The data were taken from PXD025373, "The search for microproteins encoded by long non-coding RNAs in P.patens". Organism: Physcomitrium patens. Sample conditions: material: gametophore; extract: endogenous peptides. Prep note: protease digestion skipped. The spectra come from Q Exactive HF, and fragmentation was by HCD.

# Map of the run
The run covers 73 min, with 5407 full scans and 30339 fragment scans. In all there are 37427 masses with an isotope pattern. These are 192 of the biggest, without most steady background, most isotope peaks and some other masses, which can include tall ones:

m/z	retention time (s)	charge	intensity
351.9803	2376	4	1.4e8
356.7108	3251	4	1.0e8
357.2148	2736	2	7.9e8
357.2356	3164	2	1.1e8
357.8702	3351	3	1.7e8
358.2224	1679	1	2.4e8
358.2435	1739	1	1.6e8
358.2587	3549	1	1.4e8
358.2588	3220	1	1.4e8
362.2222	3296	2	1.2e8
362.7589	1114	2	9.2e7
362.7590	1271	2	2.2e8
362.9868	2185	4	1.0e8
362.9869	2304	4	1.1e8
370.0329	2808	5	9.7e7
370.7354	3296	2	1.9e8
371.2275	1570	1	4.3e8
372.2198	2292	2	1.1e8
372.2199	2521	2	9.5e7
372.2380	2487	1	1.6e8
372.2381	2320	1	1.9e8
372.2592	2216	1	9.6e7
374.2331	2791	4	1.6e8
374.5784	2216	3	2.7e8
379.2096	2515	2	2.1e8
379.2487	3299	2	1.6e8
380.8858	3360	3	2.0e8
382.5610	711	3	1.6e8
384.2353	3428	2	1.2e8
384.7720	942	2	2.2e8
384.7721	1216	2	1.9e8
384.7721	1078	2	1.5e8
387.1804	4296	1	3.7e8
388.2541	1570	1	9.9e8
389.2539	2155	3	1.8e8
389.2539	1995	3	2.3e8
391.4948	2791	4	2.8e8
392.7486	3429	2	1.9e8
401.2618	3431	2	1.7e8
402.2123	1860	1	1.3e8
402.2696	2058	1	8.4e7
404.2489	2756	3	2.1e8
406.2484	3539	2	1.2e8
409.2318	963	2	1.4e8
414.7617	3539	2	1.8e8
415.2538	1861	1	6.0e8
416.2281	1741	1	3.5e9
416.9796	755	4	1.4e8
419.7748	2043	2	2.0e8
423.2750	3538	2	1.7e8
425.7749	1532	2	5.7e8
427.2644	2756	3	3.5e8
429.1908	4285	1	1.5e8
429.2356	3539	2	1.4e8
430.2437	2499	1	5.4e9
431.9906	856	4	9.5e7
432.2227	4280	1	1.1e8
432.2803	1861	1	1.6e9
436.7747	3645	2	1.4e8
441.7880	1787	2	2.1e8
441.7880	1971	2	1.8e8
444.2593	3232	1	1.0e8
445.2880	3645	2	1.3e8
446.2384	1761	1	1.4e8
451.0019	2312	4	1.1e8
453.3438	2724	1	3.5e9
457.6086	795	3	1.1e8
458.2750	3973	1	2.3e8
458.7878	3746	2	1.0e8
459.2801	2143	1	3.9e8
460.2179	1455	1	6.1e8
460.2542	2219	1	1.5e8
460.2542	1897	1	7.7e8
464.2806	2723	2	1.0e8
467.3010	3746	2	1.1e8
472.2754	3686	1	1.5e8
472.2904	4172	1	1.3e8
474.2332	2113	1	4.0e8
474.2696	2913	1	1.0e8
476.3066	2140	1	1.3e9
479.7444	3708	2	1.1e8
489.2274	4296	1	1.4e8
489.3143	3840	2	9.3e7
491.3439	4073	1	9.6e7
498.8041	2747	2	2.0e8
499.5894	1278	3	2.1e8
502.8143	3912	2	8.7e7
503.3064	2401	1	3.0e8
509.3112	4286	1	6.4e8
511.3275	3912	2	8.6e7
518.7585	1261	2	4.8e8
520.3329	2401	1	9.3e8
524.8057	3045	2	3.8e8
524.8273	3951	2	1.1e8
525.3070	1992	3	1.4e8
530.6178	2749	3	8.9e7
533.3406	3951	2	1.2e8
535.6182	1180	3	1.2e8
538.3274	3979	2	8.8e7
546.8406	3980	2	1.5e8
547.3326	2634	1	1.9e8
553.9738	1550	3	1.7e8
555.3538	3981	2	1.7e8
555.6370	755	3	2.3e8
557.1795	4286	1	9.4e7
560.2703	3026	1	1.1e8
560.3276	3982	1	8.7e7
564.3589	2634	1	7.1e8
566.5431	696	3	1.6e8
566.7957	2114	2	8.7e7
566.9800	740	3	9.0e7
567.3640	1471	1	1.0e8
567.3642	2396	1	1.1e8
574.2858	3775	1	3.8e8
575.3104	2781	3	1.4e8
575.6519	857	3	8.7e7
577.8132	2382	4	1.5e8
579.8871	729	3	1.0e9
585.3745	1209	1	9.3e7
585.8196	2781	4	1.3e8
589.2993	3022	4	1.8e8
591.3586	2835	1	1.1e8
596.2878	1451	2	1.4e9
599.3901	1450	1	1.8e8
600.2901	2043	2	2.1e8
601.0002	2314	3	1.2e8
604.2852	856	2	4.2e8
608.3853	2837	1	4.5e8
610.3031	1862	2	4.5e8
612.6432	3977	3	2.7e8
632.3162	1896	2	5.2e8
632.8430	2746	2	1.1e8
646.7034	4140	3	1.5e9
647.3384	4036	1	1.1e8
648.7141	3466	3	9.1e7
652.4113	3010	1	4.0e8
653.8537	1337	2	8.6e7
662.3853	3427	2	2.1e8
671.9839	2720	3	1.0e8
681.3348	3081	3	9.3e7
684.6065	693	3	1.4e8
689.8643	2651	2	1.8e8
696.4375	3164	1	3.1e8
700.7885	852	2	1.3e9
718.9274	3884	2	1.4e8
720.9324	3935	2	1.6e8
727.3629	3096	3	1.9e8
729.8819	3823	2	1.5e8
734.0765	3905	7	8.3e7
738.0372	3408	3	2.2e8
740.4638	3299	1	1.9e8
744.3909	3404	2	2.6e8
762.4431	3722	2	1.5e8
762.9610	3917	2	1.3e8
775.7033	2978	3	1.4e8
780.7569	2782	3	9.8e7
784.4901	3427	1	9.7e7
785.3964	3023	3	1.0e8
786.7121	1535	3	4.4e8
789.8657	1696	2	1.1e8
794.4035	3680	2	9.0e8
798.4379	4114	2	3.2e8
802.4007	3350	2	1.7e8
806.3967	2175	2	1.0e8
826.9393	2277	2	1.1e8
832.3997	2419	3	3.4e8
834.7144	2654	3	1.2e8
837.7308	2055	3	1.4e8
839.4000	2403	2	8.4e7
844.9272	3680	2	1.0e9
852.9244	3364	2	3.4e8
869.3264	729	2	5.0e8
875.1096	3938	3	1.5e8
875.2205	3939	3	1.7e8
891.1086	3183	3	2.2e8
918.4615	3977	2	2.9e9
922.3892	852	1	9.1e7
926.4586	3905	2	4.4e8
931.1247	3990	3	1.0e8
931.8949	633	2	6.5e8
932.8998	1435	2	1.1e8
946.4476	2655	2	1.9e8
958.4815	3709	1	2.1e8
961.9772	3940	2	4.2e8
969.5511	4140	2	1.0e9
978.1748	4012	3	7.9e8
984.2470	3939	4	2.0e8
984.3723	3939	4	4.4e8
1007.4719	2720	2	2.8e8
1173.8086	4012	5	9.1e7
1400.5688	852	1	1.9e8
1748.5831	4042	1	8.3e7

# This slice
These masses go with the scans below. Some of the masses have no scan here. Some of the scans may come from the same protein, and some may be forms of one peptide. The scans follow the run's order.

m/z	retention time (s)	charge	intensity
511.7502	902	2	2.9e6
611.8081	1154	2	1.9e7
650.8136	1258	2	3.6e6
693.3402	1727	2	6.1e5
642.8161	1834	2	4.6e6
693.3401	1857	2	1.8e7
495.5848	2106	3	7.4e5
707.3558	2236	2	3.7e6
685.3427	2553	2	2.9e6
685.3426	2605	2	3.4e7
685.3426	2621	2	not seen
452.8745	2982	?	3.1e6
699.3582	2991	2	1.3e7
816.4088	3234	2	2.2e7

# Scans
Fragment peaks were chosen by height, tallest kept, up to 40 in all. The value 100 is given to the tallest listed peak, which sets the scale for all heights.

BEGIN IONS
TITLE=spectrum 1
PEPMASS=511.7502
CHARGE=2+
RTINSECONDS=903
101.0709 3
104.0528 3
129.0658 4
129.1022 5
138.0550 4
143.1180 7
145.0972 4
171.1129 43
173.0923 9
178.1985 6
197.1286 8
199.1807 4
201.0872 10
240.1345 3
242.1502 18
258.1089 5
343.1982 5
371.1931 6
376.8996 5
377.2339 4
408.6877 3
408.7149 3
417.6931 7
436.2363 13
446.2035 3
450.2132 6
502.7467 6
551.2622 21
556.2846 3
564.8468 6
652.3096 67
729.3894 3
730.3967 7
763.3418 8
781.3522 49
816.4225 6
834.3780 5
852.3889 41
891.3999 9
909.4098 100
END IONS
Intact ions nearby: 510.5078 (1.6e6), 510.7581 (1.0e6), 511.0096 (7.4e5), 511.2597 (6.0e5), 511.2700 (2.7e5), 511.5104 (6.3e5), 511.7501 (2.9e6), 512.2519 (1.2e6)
Ion assignments: 450.2132 is y4, 551.2622 is y5, 652.3096 is y6, 781.3522 is y7, 852.3889 is y8, 909.4098 is y9, 171.1129 is b2, 242.1502 is b3, 371.1931 is b4, 729.3894 is b7, 816.4225 is b8, 408.7149 is b8++, 763.3418 is y7-H2O, 834.3780 is y8-H2O, 417.6931 is y8-H2O++, 891.3999 is y9-H2O, 446.2035 is y9-H2O++, 143.1180 is a2, 343.1982 is a4, 502.7467 is precursor-H2O++, 101.0709 is int. GA-CO, 129.0658 is int. GA, 173.0923 is int. AE-CO, 201.0872 is int. AE, 258.1089 is int. GAE, 104.0528 is Imm-M
Interpretation: LGAETTRSMG (0.99)

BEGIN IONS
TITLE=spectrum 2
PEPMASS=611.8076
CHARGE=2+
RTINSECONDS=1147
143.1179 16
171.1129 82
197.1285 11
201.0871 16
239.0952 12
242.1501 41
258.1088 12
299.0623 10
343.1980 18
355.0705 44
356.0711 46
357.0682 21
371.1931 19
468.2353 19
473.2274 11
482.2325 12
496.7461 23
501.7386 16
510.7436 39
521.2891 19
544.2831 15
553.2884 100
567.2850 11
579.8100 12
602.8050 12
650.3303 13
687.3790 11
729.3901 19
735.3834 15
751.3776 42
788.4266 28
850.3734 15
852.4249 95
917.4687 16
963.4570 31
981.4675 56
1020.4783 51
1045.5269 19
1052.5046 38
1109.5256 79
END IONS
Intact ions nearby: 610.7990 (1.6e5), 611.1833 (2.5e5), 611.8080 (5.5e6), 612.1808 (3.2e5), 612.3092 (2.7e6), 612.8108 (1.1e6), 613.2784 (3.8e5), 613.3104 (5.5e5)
Compared with scan 1, this peptide measures about 200.11 Da heavier. The peaks in common include scan 1's b2, b3, b4 and b7. Shifted by that mass: scan 1's y4 to 650.3303 (y6 here), y5 to 751.3776 (y7 here), y6 to 852.4249 (y8 here), y7 to 981.4675 (y9 here), y8 to 1052.5046 (y10 here).
Ion assignments: 650.3303 is y6, 751.3776 is y7, 852.4249 is y8, 981.4675 is y9, 1052.5046 is y10, 1109.5256 is y11, 171.1129 is b2, 242.1501 is b3, 371.1931 is b4, 729.3901 is b7, 963.4570 is b9, 482.2325 is b9++, 1020.4783 is b10, 510.7436 is b10++, 567.2850 is b11++, 687.3790 is y7-CH4SO, 788.4266 is y8-CH4SO, 917.4687 is y9-CH4SO, 1045.5269 is y11-CH4SO, 473.2274 is b9-H2O++, 501.7386 is b10-H2O++, 143.1179 is a2, 343.1980 is a4, 579.8100 is precursor-CH4SO++, 602.8050 is precursor-H2O++, 201.0871 is int. AE, 258.1088 is int. GAE
Interpretation: LGAETTRSM[Oxidation]GLA (0.99)

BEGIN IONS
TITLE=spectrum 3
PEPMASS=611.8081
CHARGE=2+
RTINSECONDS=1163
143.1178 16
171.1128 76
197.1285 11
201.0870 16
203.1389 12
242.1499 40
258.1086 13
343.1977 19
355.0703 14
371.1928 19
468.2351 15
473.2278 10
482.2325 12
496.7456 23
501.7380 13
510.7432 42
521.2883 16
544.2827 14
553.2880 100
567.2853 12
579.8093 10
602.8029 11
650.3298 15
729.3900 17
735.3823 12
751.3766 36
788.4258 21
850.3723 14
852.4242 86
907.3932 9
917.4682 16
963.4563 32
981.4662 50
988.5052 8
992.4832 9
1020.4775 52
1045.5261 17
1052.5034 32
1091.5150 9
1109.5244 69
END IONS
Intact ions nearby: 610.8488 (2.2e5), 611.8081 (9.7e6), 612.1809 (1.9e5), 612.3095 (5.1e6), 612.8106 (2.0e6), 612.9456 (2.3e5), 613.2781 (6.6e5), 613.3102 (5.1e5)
The same precursor as scan 2 and at about the same time. Recurring here: that scan's b10++, b11++, y6, y7, y8, y9, y10 and y11.
Ion assignments: 203.1389 is y2, 650.3298 is y6, 751.3766 is y7, 852.4242 is y8, 981.4662 is y9, 1052.5034 is y10, 1109.5244 is y11, 171.1128 is b2, 242.1499 is b3, 371.1928 is b4, 729.3900 is b7, 963.4563 is b9, 482.2325 is b9++, 1020.4775 is b10, 510.7432 is b10++, 567.2853 is b11++, 788.4258 is y8-CH4SO, 917.4682 is y9-CH4SO, 988.5052 is y10-CH4SO, 1045.5261 is y11-CH4SO, 1091.5150 is y11-H2O, 473.2278 is b9-H2O++, 501.7380 is b10-H2O++, 143.1178 is a2, 343.1977 is a4, 992.4832 is a10, 579.8093 is precursor-CH4SO++, 602.8029 is precursor-H2O++, 201.0870 is int. AE, 258.1086 is int. GAE
Interpretation: LGAETTRSM[Oxidation]GLA (0.99)

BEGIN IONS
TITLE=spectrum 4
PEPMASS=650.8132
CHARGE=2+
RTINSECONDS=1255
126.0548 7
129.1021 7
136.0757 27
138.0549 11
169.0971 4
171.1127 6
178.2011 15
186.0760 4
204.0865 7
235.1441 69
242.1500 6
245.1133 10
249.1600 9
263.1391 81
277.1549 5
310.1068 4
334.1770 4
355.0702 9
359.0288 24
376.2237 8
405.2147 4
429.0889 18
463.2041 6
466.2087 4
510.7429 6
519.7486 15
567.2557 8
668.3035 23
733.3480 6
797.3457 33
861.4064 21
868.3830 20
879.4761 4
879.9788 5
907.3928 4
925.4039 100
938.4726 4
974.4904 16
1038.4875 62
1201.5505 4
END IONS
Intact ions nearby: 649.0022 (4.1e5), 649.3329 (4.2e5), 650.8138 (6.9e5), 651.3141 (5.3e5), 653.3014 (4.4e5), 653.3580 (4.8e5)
Ion assignments: 310.1068 is y3, 466.2087 is y4, 567.2557 is y5, 668.3035 is y6, 797.3457 is y7, 868.3830 is y8, 925.4039 is y9, 463.2041 is y9++, 1038.4875 is y10, 519.7486 is y10++, 1201.5505 is y11, 263.1391 is b2, 376.2237 is b3, 733.3480 is y7-CH4SO, 861.4064 is y9-CH4SO, 907.3928 is y9-H2O, 510.7429 is y10-H2O++, 974.4904 is b9-NH3, 235.1441 is a2, 171.1127 is int. LG, 242.1500 is int. LGA, 249.1600 is int. YL-CO, 277.1549 is int. YL, 334.1770 is int. YLG, 405.2147 is int. YLGA, 136.0757 is Imm-Y
Interpretation: VYLGAETTRSM[Oxidation]G (0.99)

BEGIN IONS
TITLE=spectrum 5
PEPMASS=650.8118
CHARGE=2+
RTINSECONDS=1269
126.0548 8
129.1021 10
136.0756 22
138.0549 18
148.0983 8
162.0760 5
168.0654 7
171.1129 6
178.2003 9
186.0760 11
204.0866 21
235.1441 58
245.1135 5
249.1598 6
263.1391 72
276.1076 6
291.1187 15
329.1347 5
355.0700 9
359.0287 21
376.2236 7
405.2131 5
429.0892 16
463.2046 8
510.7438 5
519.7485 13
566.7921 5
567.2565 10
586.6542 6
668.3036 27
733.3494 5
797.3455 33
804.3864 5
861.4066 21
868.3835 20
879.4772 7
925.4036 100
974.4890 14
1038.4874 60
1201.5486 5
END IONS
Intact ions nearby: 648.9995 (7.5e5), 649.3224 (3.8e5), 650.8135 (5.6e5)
The same precursor as scan 4 and at about the same time. The peaks in common include that scan's y6, y7, y8, y9, y9++, y10, y10++ and y11.
Ion assignments: 567.2565 is y5, 668.3036 is y6, 797.3455 is y7, 868.3835 is y8, 925.4036 is y9, 463.2046 is y9++, 1038.4874 is y10, 519.7485 is y10++, 1201.5486 is y11, 263.1391 is b2, 376.2236 is b3, 733.3494 is y7-CH4SO, 804.3864 is y8-CH4SO, 861.4066 is y9-CH4SO, 510.7438 is y10-H2O++, 974.4890 is b9-NH3, 235.1441 is a2, 171.1129 is int. LG, 405.2131 is int. YLGA, 136.0756 is Imm-Y
Interpretation: VYLGAETTRSM[Oxidation]G (0.99)

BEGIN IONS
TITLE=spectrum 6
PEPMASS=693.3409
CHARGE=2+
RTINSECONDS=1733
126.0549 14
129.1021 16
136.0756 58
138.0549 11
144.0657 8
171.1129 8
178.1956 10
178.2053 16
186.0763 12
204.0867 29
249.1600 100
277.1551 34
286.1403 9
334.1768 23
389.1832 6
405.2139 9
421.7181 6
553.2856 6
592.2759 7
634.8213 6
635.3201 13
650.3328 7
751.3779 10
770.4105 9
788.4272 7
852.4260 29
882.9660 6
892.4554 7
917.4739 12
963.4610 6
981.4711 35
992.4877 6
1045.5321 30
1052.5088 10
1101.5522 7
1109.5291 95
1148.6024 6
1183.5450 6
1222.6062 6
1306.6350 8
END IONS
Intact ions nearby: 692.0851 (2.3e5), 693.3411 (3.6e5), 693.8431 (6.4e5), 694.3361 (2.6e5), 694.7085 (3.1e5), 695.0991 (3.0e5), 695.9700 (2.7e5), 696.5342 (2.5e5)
Compared with scan 3, the neutral mass is about 163.07 Da heavier. Recurring here: scan 3's y6, y7, y8, y9, y10 and y11. Moved by the same mass, divided by the ion's charge: that scan's b2 to 334.1768 (b3 here), b3 to 405.2139 (b4 here), b7 to 892.4554 (b8 here), b10 to 1183.5450 (b11 here), b10++ to 592.2759 (b11++ here).
Ion assignments: 650.3328 is y6, 751.3779 is y7, 852.4260 is y8, 981.4711 is y9, 1052.5088 is y10, 1109.5291 is y11, 1222.6062 is y12, 277.1551 is b2, 334.1768 is b3, 405.2139 is b4, 892.4554 is b8, 1183.5450 is b11, 592.2759 is b11++, 389.1832 is y4-H2O, 788.4272 is y8-CH4SO, 917.4739 is y9-CH4SO, 963.4610 is y9-H2O, 1045.5321 is y11-CH4SO, 249.1600 is a2, 171.1129 is int. LG, 136.0756 is Imm-Y
Interpretation: YLGAETTRSM[Oxidation]GLA (0.99)

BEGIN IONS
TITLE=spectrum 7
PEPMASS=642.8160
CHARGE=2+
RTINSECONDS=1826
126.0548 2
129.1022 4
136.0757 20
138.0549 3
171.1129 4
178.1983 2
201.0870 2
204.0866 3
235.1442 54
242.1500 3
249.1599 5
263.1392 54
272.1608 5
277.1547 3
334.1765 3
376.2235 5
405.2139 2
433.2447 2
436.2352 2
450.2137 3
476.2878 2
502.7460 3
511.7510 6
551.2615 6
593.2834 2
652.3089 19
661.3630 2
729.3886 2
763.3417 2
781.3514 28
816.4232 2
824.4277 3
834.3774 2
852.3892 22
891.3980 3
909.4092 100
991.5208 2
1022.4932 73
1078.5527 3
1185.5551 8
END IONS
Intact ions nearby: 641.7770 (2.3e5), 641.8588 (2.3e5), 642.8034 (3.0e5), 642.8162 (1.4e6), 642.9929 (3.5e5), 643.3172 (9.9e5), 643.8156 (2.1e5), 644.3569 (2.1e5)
Relative to scan 5, the neutral mass is about 15.99 Da lighter. Shared peaks include scan 5's b2 and b3. Shifted by that mass: scan 5's y5 to 551.2615, y6 to 652.3089, y7 to 781.3514, y8 to 852.3892, y9 to 909.4092.
Ion assignments: 450.2137 is y4, 551.2615 is y5, 652.3089 is y6, 781.3514 is y7, 852.3892 is y8, 909.4092 is y9, 1022.4932 is y10, 511.7510 is y10++, 1185.5551 is y11, 593.2834 is y11++, 263.1392 is b2, 376.2235 is b3, 433.2447 is b4, 991.5208 is b9, 1078.5527 is b10, 763.3417 is y7-H2O, 834.3774 is y8-H2O, 891.3980 is y9-H2O, 502.7460 is y10-H2O++, 235.1442 is a2, 171.1129 is int. LG, 201.0870 is int. AE, 242.1500 is int. LGA, 249.1599 is int. YL-CO, 277.1547 is int. YL, 334.1765 is int. YLG, 405.2139 is int. YLGA, 136.0757 is Imm-Y
Interpretation: VYLGAETTRSMG (0.99)

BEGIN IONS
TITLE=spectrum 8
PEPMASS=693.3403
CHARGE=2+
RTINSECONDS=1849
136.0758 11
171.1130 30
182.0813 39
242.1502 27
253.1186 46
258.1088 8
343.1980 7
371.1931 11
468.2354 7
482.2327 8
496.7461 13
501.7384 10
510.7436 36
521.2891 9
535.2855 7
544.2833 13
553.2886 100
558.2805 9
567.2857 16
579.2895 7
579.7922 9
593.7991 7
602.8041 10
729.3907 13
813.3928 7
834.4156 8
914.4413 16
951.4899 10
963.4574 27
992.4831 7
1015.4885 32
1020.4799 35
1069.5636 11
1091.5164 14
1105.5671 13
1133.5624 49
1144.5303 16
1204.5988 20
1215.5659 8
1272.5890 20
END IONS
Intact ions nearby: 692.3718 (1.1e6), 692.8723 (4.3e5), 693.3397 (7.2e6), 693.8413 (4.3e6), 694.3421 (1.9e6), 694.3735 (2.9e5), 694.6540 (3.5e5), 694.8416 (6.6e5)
Against scan 3, the neutral mass is about 163.06 Da heavier. Recurring here: that scan's b3, b4, b7, b9, b9++, b10, b10++ and b11++. Moved by the same mass: scan 3's y6 to 813.3928 (y7 here), y7 to 914.4413 (y8 here), y8 to 1015.4885 (y9 here), y9 to 1144.5303 (y10 here), y10 to 1215.5659 (y11 here).
Ion assignments: 182.0813 is y1, 253.1186 is y2, 813.3928 is y7, 914.4413 is y8, 1015.4885 is y9, 1144.5303 is y10, 1215.5659 is y11, 1272.5890 is y12, 171.1130 is b2, 242.1502 is b3, 371.1931 is b4, 729.3907 is b7, 963.4574 is b9, 482.2327 is b9++, 1020.4799 is b10, 510.7436 is b10++, 1133.5624 is b11, 567.2857 is b11++, 1204.5988 is b12, 602.8041 is b12++, 951.4899 is y9-CH4SO, 501.7384 is b10-H2O++, 1069.5636 is b11-CH4SO, 558.2805 is b11-H2O++, 593.7991 is b12-H2O++, 343.1980 is a4, 992.4831 is a10, 1105.5671 is a11, 258.1088 is int. GAE, 136.0758 is Imm-Y
Interpretation: LGAETTRSM[Oxidation]GLAY (0.99)

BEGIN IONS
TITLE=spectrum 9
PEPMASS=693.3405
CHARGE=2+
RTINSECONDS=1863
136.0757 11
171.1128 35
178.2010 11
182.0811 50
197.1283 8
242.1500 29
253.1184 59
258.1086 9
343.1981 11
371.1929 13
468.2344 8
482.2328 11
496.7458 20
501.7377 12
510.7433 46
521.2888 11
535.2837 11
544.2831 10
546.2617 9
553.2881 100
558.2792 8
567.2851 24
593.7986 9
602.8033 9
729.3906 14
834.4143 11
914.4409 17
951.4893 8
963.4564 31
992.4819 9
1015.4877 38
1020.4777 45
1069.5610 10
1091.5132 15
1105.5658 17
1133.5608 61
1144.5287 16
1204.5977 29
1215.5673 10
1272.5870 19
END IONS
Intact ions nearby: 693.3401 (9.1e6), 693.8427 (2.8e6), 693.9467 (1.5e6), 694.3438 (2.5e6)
The same precursor as scan 8 and at about the same time. The peaks in common include that scan's b12++, y1, y2, y8, y9, y10, y11 and y12.
Ion assignments: 182.0811 is y1, 253.1184 is y2, 914.4409 is y8, 1015.4877 is y9, 1144.5287 is y10, 1215.5673 is y11, 1272.5870 is y12, 171.1128 is b2, 242.1500 is b3, 371.1929 is b4, 729.3906 is b7, 963.4564 is b9, 482.2328 is b9++, 1020.4777 is b10, 510.7433 is b10++, 1133.5608 is b11, 567.2851 is b11++, 1204.5977 is b12, 602.8033 is b12++, 951.4893 is y9-CH4SO, 501.7377 is b10-H2O++, 1069.5610 is b11-CH4SO, 558.2792 is b11-H2O++, 593.7986 is b12-H2O++, 343.1981 is a4, 992.4819 is a10, 1105.5658 is a11, 258.1086 is int. GAE, 136.0757 is Imm-Y
Interpretation: LGAETTRSM[Oxidation]GLAY (0.99)

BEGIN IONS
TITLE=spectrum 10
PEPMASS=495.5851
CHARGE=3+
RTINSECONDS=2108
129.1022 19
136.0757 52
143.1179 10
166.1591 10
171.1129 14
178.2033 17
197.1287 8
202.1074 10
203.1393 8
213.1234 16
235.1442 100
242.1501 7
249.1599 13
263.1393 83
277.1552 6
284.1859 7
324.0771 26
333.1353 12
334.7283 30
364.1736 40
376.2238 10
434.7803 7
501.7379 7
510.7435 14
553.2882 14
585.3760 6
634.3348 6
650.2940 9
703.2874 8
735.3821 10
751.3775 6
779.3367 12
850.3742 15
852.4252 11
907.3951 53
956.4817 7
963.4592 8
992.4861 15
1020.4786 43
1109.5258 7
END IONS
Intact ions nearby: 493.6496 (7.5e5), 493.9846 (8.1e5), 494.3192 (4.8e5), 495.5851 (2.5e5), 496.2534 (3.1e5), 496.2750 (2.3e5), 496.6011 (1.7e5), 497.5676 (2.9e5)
Compared with scan 6, the neutral mass is about 99.07 Da heavier. Shared peaks include scan 6's y7, y8 and y11. Shifted by that mass: scan 6's b2 to 376.2238 (b3 here).
Ion assignments: 203.1393 is y2, 751.3775 is y7, 852.4252 is y8, 1109.5258 is y11, 263.1393 is b2, 376.2238 is b3, 242.1501 is y3-H2O, 963.4592 is y9-H2O, 235.1442 is a2, 136.0757 is Imm-Y
Interpretation: VYLGAETTRSM[Oxidation]GLA (0.90)

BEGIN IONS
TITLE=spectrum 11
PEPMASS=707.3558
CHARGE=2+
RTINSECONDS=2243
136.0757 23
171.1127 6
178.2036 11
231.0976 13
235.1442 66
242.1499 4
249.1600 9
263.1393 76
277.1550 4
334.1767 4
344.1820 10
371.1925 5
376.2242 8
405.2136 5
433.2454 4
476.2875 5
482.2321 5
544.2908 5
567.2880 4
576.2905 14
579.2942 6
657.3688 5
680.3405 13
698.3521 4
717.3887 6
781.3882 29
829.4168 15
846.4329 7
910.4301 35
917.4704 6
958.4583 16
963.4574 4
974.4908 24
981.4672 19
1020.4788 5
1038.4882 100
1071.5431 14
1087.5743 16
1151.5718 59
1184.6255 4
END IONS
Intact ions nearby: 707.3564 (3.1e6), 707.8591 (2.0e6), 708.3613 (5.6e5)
Compared with scan 10, the neutral mass is about 71.04 Da lighter. Shared peaks include scan 10's b2 and b3. Moved by the same mass: that scan's y7 to 680.3405 (y6 here), y8 to 781.3882 (y7 here), y11 to 1038.4882 (y10 here).
Ion assignments: 579.2942 is y5, 680.3405 is y6, 781.3882 is y7, 910.4301 is y8, 981.4672 is y9, 1038.4882 is y10, 1151.5718 is y11, 576.2905 is y11++, 263.1393 is b2, 376.2242 is b3, 433.2454 is b4, 171.1127 is y2-H2O, 717.3887 is y7-CH4SO, 846.4329 is y8-CH4SO, 917.4704 is y9-CH4SO, 963.4574 is y9-H2O, 482.2321 is y9-H2O++, 1020.4788 is y10-H2O, 1087.5743 is y11-CH4SO, 544.2908 is y11-CH4SO++, 567.2880 is y11-H2O++, 974.4908 is b9-NH3, 235.1442 is a2, 698.3521 is precursor-H2O++, 231.0976 is int. ET, 242.1499 is int. LGA, 249.1600 is int. YL-CO, 277.1550 is int. YL, 334.1767 is int. YLG, 371.1925 is int. LGAE, 405.2136 is int. YLGA, 136.0757 is Imm-Y
Interpretation: VYLGAETTRSM[Oxidation]GL (0.99)

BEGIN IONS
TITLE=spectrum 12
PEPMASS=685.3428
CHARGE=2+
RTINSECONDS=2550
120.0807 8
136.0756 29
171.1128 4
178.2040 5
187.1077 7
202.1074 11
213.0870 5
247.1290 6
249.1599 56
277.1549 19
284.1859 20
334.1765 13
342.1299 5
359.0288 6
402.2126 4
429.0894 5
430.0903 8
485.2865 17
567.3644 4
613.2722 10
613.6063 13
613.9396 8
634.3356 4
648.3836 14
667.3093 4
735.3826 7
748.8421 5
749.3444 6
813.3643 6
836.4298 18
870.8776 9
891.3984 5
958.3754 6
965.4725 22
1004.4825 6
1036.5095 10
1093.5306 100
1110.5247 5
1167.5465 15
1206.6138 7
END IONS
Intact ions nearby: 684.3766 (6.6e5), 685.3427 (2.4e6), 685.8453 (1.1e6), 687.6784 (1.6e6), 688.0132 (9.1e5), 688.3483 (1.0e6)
Compared with scan 6, this peptide measures about 16.00 Da lighter. Shared peaks include that scan's b2 and b3. Moved by the same mass: scan 6's b11 to 1167.5465, y6 to 634.3356, y7 to 735.3826, y8 to 836.4298, y9 to 965.4725.
Ion assignments: 634.3356 is y6, 735.3826 is y7, 836.4298 is y8, 965.4725 is y9, 1036.5095 is y10, 1093.5306 is y11, 1206.6138 is y12, 277.1549 is b2, 334.1765 is b3, 1110.5247 is b10, 1167.5465 is b11, 249.1599 is a2, 171.1128 is int. LG, 136.0756 is Imm-Y
Interpretation: YLGAETTRSMGLA (0.99)

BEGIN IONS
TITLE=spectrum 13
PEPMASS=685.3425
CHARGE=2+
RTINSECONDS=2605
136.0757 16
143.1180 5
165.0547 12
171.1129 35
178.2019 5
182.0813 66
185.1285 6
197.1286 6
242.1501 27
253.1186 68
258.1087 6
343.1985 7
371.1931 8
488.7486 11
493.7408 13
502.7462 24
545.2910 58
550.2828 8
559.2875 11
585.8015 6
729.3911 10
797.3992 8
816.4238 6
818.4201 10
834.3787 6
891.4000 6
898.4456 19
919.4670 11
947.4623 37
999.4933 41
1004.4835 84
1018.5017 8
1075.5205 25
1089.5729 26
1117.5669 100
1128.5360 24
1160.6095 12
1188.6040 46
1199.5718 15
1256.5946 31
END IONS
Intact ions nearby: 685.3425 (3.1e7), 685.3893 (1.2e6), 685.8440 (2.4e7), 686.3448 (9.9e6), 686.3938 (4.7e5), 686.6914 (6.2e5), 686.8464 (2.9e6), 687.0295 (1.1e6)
Against scan 8, the neutral mass is about 16.00 Da lighter. Recurring here: scan 8's b2, b3, b4, b7, y1 and y2. Moved by the same mass, divided by the ion's charge: scan 8's b9 to 947.4623, b10 to 1004.4835, b10++ to 502.7462, b11 to 1117.5669, b11++ to 559.2875.
Ion assignments: 182.0813 is y1, 253.1186 is y2, 797.3992 is y7, 898.4456 is y8, 999.4933 is y9, 1128.5360 is y10, 1199.5718 is y11, 1256.5946 is y12, 171.1129 is b2, 242.1501 is b3, 371.1931 is b4, 729.3911 is b7, 816.4238 is b8, 947.4623 is b9, 1004.4835 is b10, 502.7462 is b10++, 1117.5669 is b11, 559.2875 is b11++, 1188.6040 is b12, 493.7408 is b10-H2O++, 550.2828 is b11-H2O++, 585.8015 is b12-H2O++, 143.1180 is a2, 343.1985 is a4, 919.4670 is a9, 1089.5729 is a11, 1160.6095 is a12, 185.1285 is int. LA, 258.1087 is int. GAE, 136.0757 is Imm-Y
Interpretation: LGAETTRSMGLAY (0.99)

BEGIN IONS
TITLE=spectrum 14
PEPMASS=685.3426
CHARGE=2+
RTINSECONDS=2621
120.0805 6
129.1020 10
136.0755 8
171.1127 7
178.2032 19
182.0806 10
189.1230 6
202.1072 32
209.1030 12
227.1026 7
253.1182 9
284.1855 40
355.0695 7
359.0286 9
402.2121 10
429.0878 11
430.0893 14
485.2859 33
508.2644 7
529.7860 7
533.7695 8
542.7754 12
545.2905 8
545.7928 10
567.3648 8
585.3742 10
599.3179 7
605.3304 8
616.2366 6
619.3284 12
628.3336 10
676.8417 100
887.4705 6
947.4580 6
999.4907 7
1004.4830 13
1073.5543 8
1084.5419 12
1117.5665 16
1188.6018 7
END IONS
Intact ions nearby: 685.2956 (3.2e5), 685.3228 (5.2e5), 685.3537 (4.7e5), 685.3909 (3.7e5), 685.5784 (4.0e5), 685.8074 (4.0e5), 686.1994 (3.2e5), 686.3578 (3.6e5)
The same precursor as scan 13 and at about the same time. Recurring here: scan 13's b2, b9, b10, b11, b12, y1, y2 and y9.
Ion assignments: 182.0806 is y1, 253.1182 is y2, 999.4907 is y9, 171.1127 is b2, 947.4580 is b9, 1004.4830 is b10, 1117.5665 is b11, 1188.6018 is b12, 136.0755 is Imm-Y
Interpretation: LGAETTRSMGLAY (0.99)

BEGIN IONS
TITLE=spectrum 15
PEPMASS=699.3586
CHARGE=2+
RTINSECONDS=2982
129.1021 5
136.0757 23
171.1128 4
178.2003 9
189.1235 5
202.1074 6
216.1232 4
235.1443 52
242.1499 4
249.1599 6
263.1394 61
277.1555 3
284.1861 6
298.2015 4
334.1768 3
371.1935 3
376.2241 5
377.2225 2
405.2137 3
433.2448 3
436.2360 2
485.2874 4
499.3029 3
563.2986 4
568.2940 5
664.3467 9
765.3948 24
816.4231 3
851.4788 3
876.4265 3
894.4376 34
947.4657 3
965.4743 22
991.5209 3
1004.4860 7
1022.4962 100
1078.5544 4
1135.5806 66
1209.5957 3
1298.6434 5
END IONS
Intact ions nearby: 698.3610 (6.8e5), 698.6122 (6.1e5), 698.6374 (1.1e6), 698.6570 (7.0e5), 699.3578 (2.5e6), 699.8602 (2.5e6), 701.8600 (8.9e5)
Against scan 11, this peptide measures about 15.99 Da lighter. Shared peaks include that scan's b2, b3 and b4. Moved by the same mass: that scan's y5 to 563.2986, y6 to 664.3467, y7 to 765.3948, y8 to 894.4376, y9 to 965.4743.
Ion assignments: 189.1235 is y2, 563.2986 is y5, 664.3467 is y6, 765.3948 is y7, 894.4376 is y8, 965.4743 is y9, 1022.4962 is y10, 1135.5806 is y11, 568.2940 is y11++, 1298.6434 is y12, 263.1394 is b2, 376.2241 is b3, 433.2448 is b4, 991.5209 is b9, 1078.5544 is b10, 1209.5957 is b11, 171.1128 is y2-H2O, 876.4265 is y8-H2O, 947.4657 is y9-H2O, 1004.4860 is y10-H2O, 235.1443 is a2, 242.1499 is int. LGA, 249.1599 is int. YL-CO, 277.1555 is int. YL, 334.1768 is int. YLG, 371.1935 is int. LGAE, 405.2137 is int. YLGA, 136.0757 is Imm-Y
Interpretation: VYLGAETTRSMGL (0.99)

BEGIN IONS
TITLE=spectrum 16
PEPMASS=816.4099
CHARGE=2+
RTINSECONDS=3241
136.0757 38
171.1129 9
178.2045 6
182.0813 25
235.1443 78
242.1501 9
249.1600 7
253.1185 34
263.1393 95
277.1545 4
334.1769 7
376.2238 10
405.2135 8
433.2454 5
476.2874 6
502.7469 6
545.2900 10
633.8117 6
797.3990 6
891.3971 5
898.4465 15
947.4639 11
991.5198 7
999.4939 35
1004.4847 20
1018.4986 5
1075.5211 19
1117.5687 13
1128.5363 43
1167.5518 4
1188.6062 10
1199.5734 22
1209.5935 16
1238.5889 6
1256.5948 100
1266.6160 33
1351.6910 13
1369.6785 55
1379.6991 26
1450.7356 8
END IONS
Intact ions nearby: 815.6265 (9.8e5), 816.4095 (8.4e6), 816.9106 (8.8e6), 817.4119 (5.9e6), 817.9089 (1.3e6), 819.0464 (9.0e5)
Relative to scan 15, the neutral mass is about 234.10 Da heavier. Shared peaks include scan 15's b2, b3, b4, b9 and b11. Shifted by that mass: scan 15's y5 to 797.3990 (y7 here), y6 to 898.4465 (y8 here), y7 to 999.4939 (y9 here), y8 to 1128.5363 (y10 here), y9 to 1199.5734 (y11 here).
Ion assignments: 182.0813 is y1, 253.1185 is y2, 797.3990 is y7, 898.4465 is y8, 999.4939 is y9, 1128.5363 is y10, 1199.5734 is y11, 1256.5948 is y12, 1369.6785 is y13, 263.1393 is b2, 376.2238 is b3, 433.2454 is b4, 991.5198 is b9, 1209.5935 is b11, 1266.6160 is b12, 633.8117 is b12++, 1379.6991 is b13, 1450.7356 is b14, 405.2135 is y4-H2O, 1238.5889 is y12-H2O, 235.1443 is a2, 171.1129 is int. LG, 242.1501 is int. LGA, 249.1600 is int. YL-CO, 277.1545 is int. YL, 334.1769 is int. YLG, 136.0757 is Imm-Y
Interpretation: VYLGAETTRSMGLAY (0.99)

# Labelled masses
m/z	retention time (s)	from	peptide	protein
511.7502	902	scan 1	LGAETTRSMG	psaC
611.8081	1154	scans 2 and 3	LGAETTRSM[Oxidation]GLA	psaC
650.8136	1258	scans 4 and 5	VYLGAETTRSM[Oxidation]G	psaC
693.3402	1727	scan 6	YLGAETTRSM[Oxidation]GLA	psaC
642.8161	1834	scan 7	VYLGAETTRSMG	psaC
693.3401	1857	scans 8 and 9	LGAETTRSM[Oxidation]GLAY	psaC
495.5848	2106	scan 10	VYLGAETTRSM[Oxidation]GLA	psaC
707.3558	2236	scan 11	VYLGAETTRSM[Oxidation]GL	psaC
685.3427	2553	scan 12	YLGAETTRSMGLA	psaC
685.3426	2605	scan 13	LGAETTRSMGLAY	psaC
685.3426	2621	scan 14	LGAETTRSMGLAY	psaC
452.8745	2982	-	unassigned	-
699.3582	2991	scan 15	VYLGAETTRSMGL	psaC
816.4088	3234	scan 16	VYLGAETTRSMGLAY	psaC

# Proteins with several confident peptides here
- Scans 1, 2, 3, 4, 5, 6, 7, 8, 9, 10, 11, 12, 13, 14, 15 and 16: 8 peptides of Photosystem I iron-sulfur center (psaC, Q6YXQ2). These scans cover residues 67-81 of its 81 residues.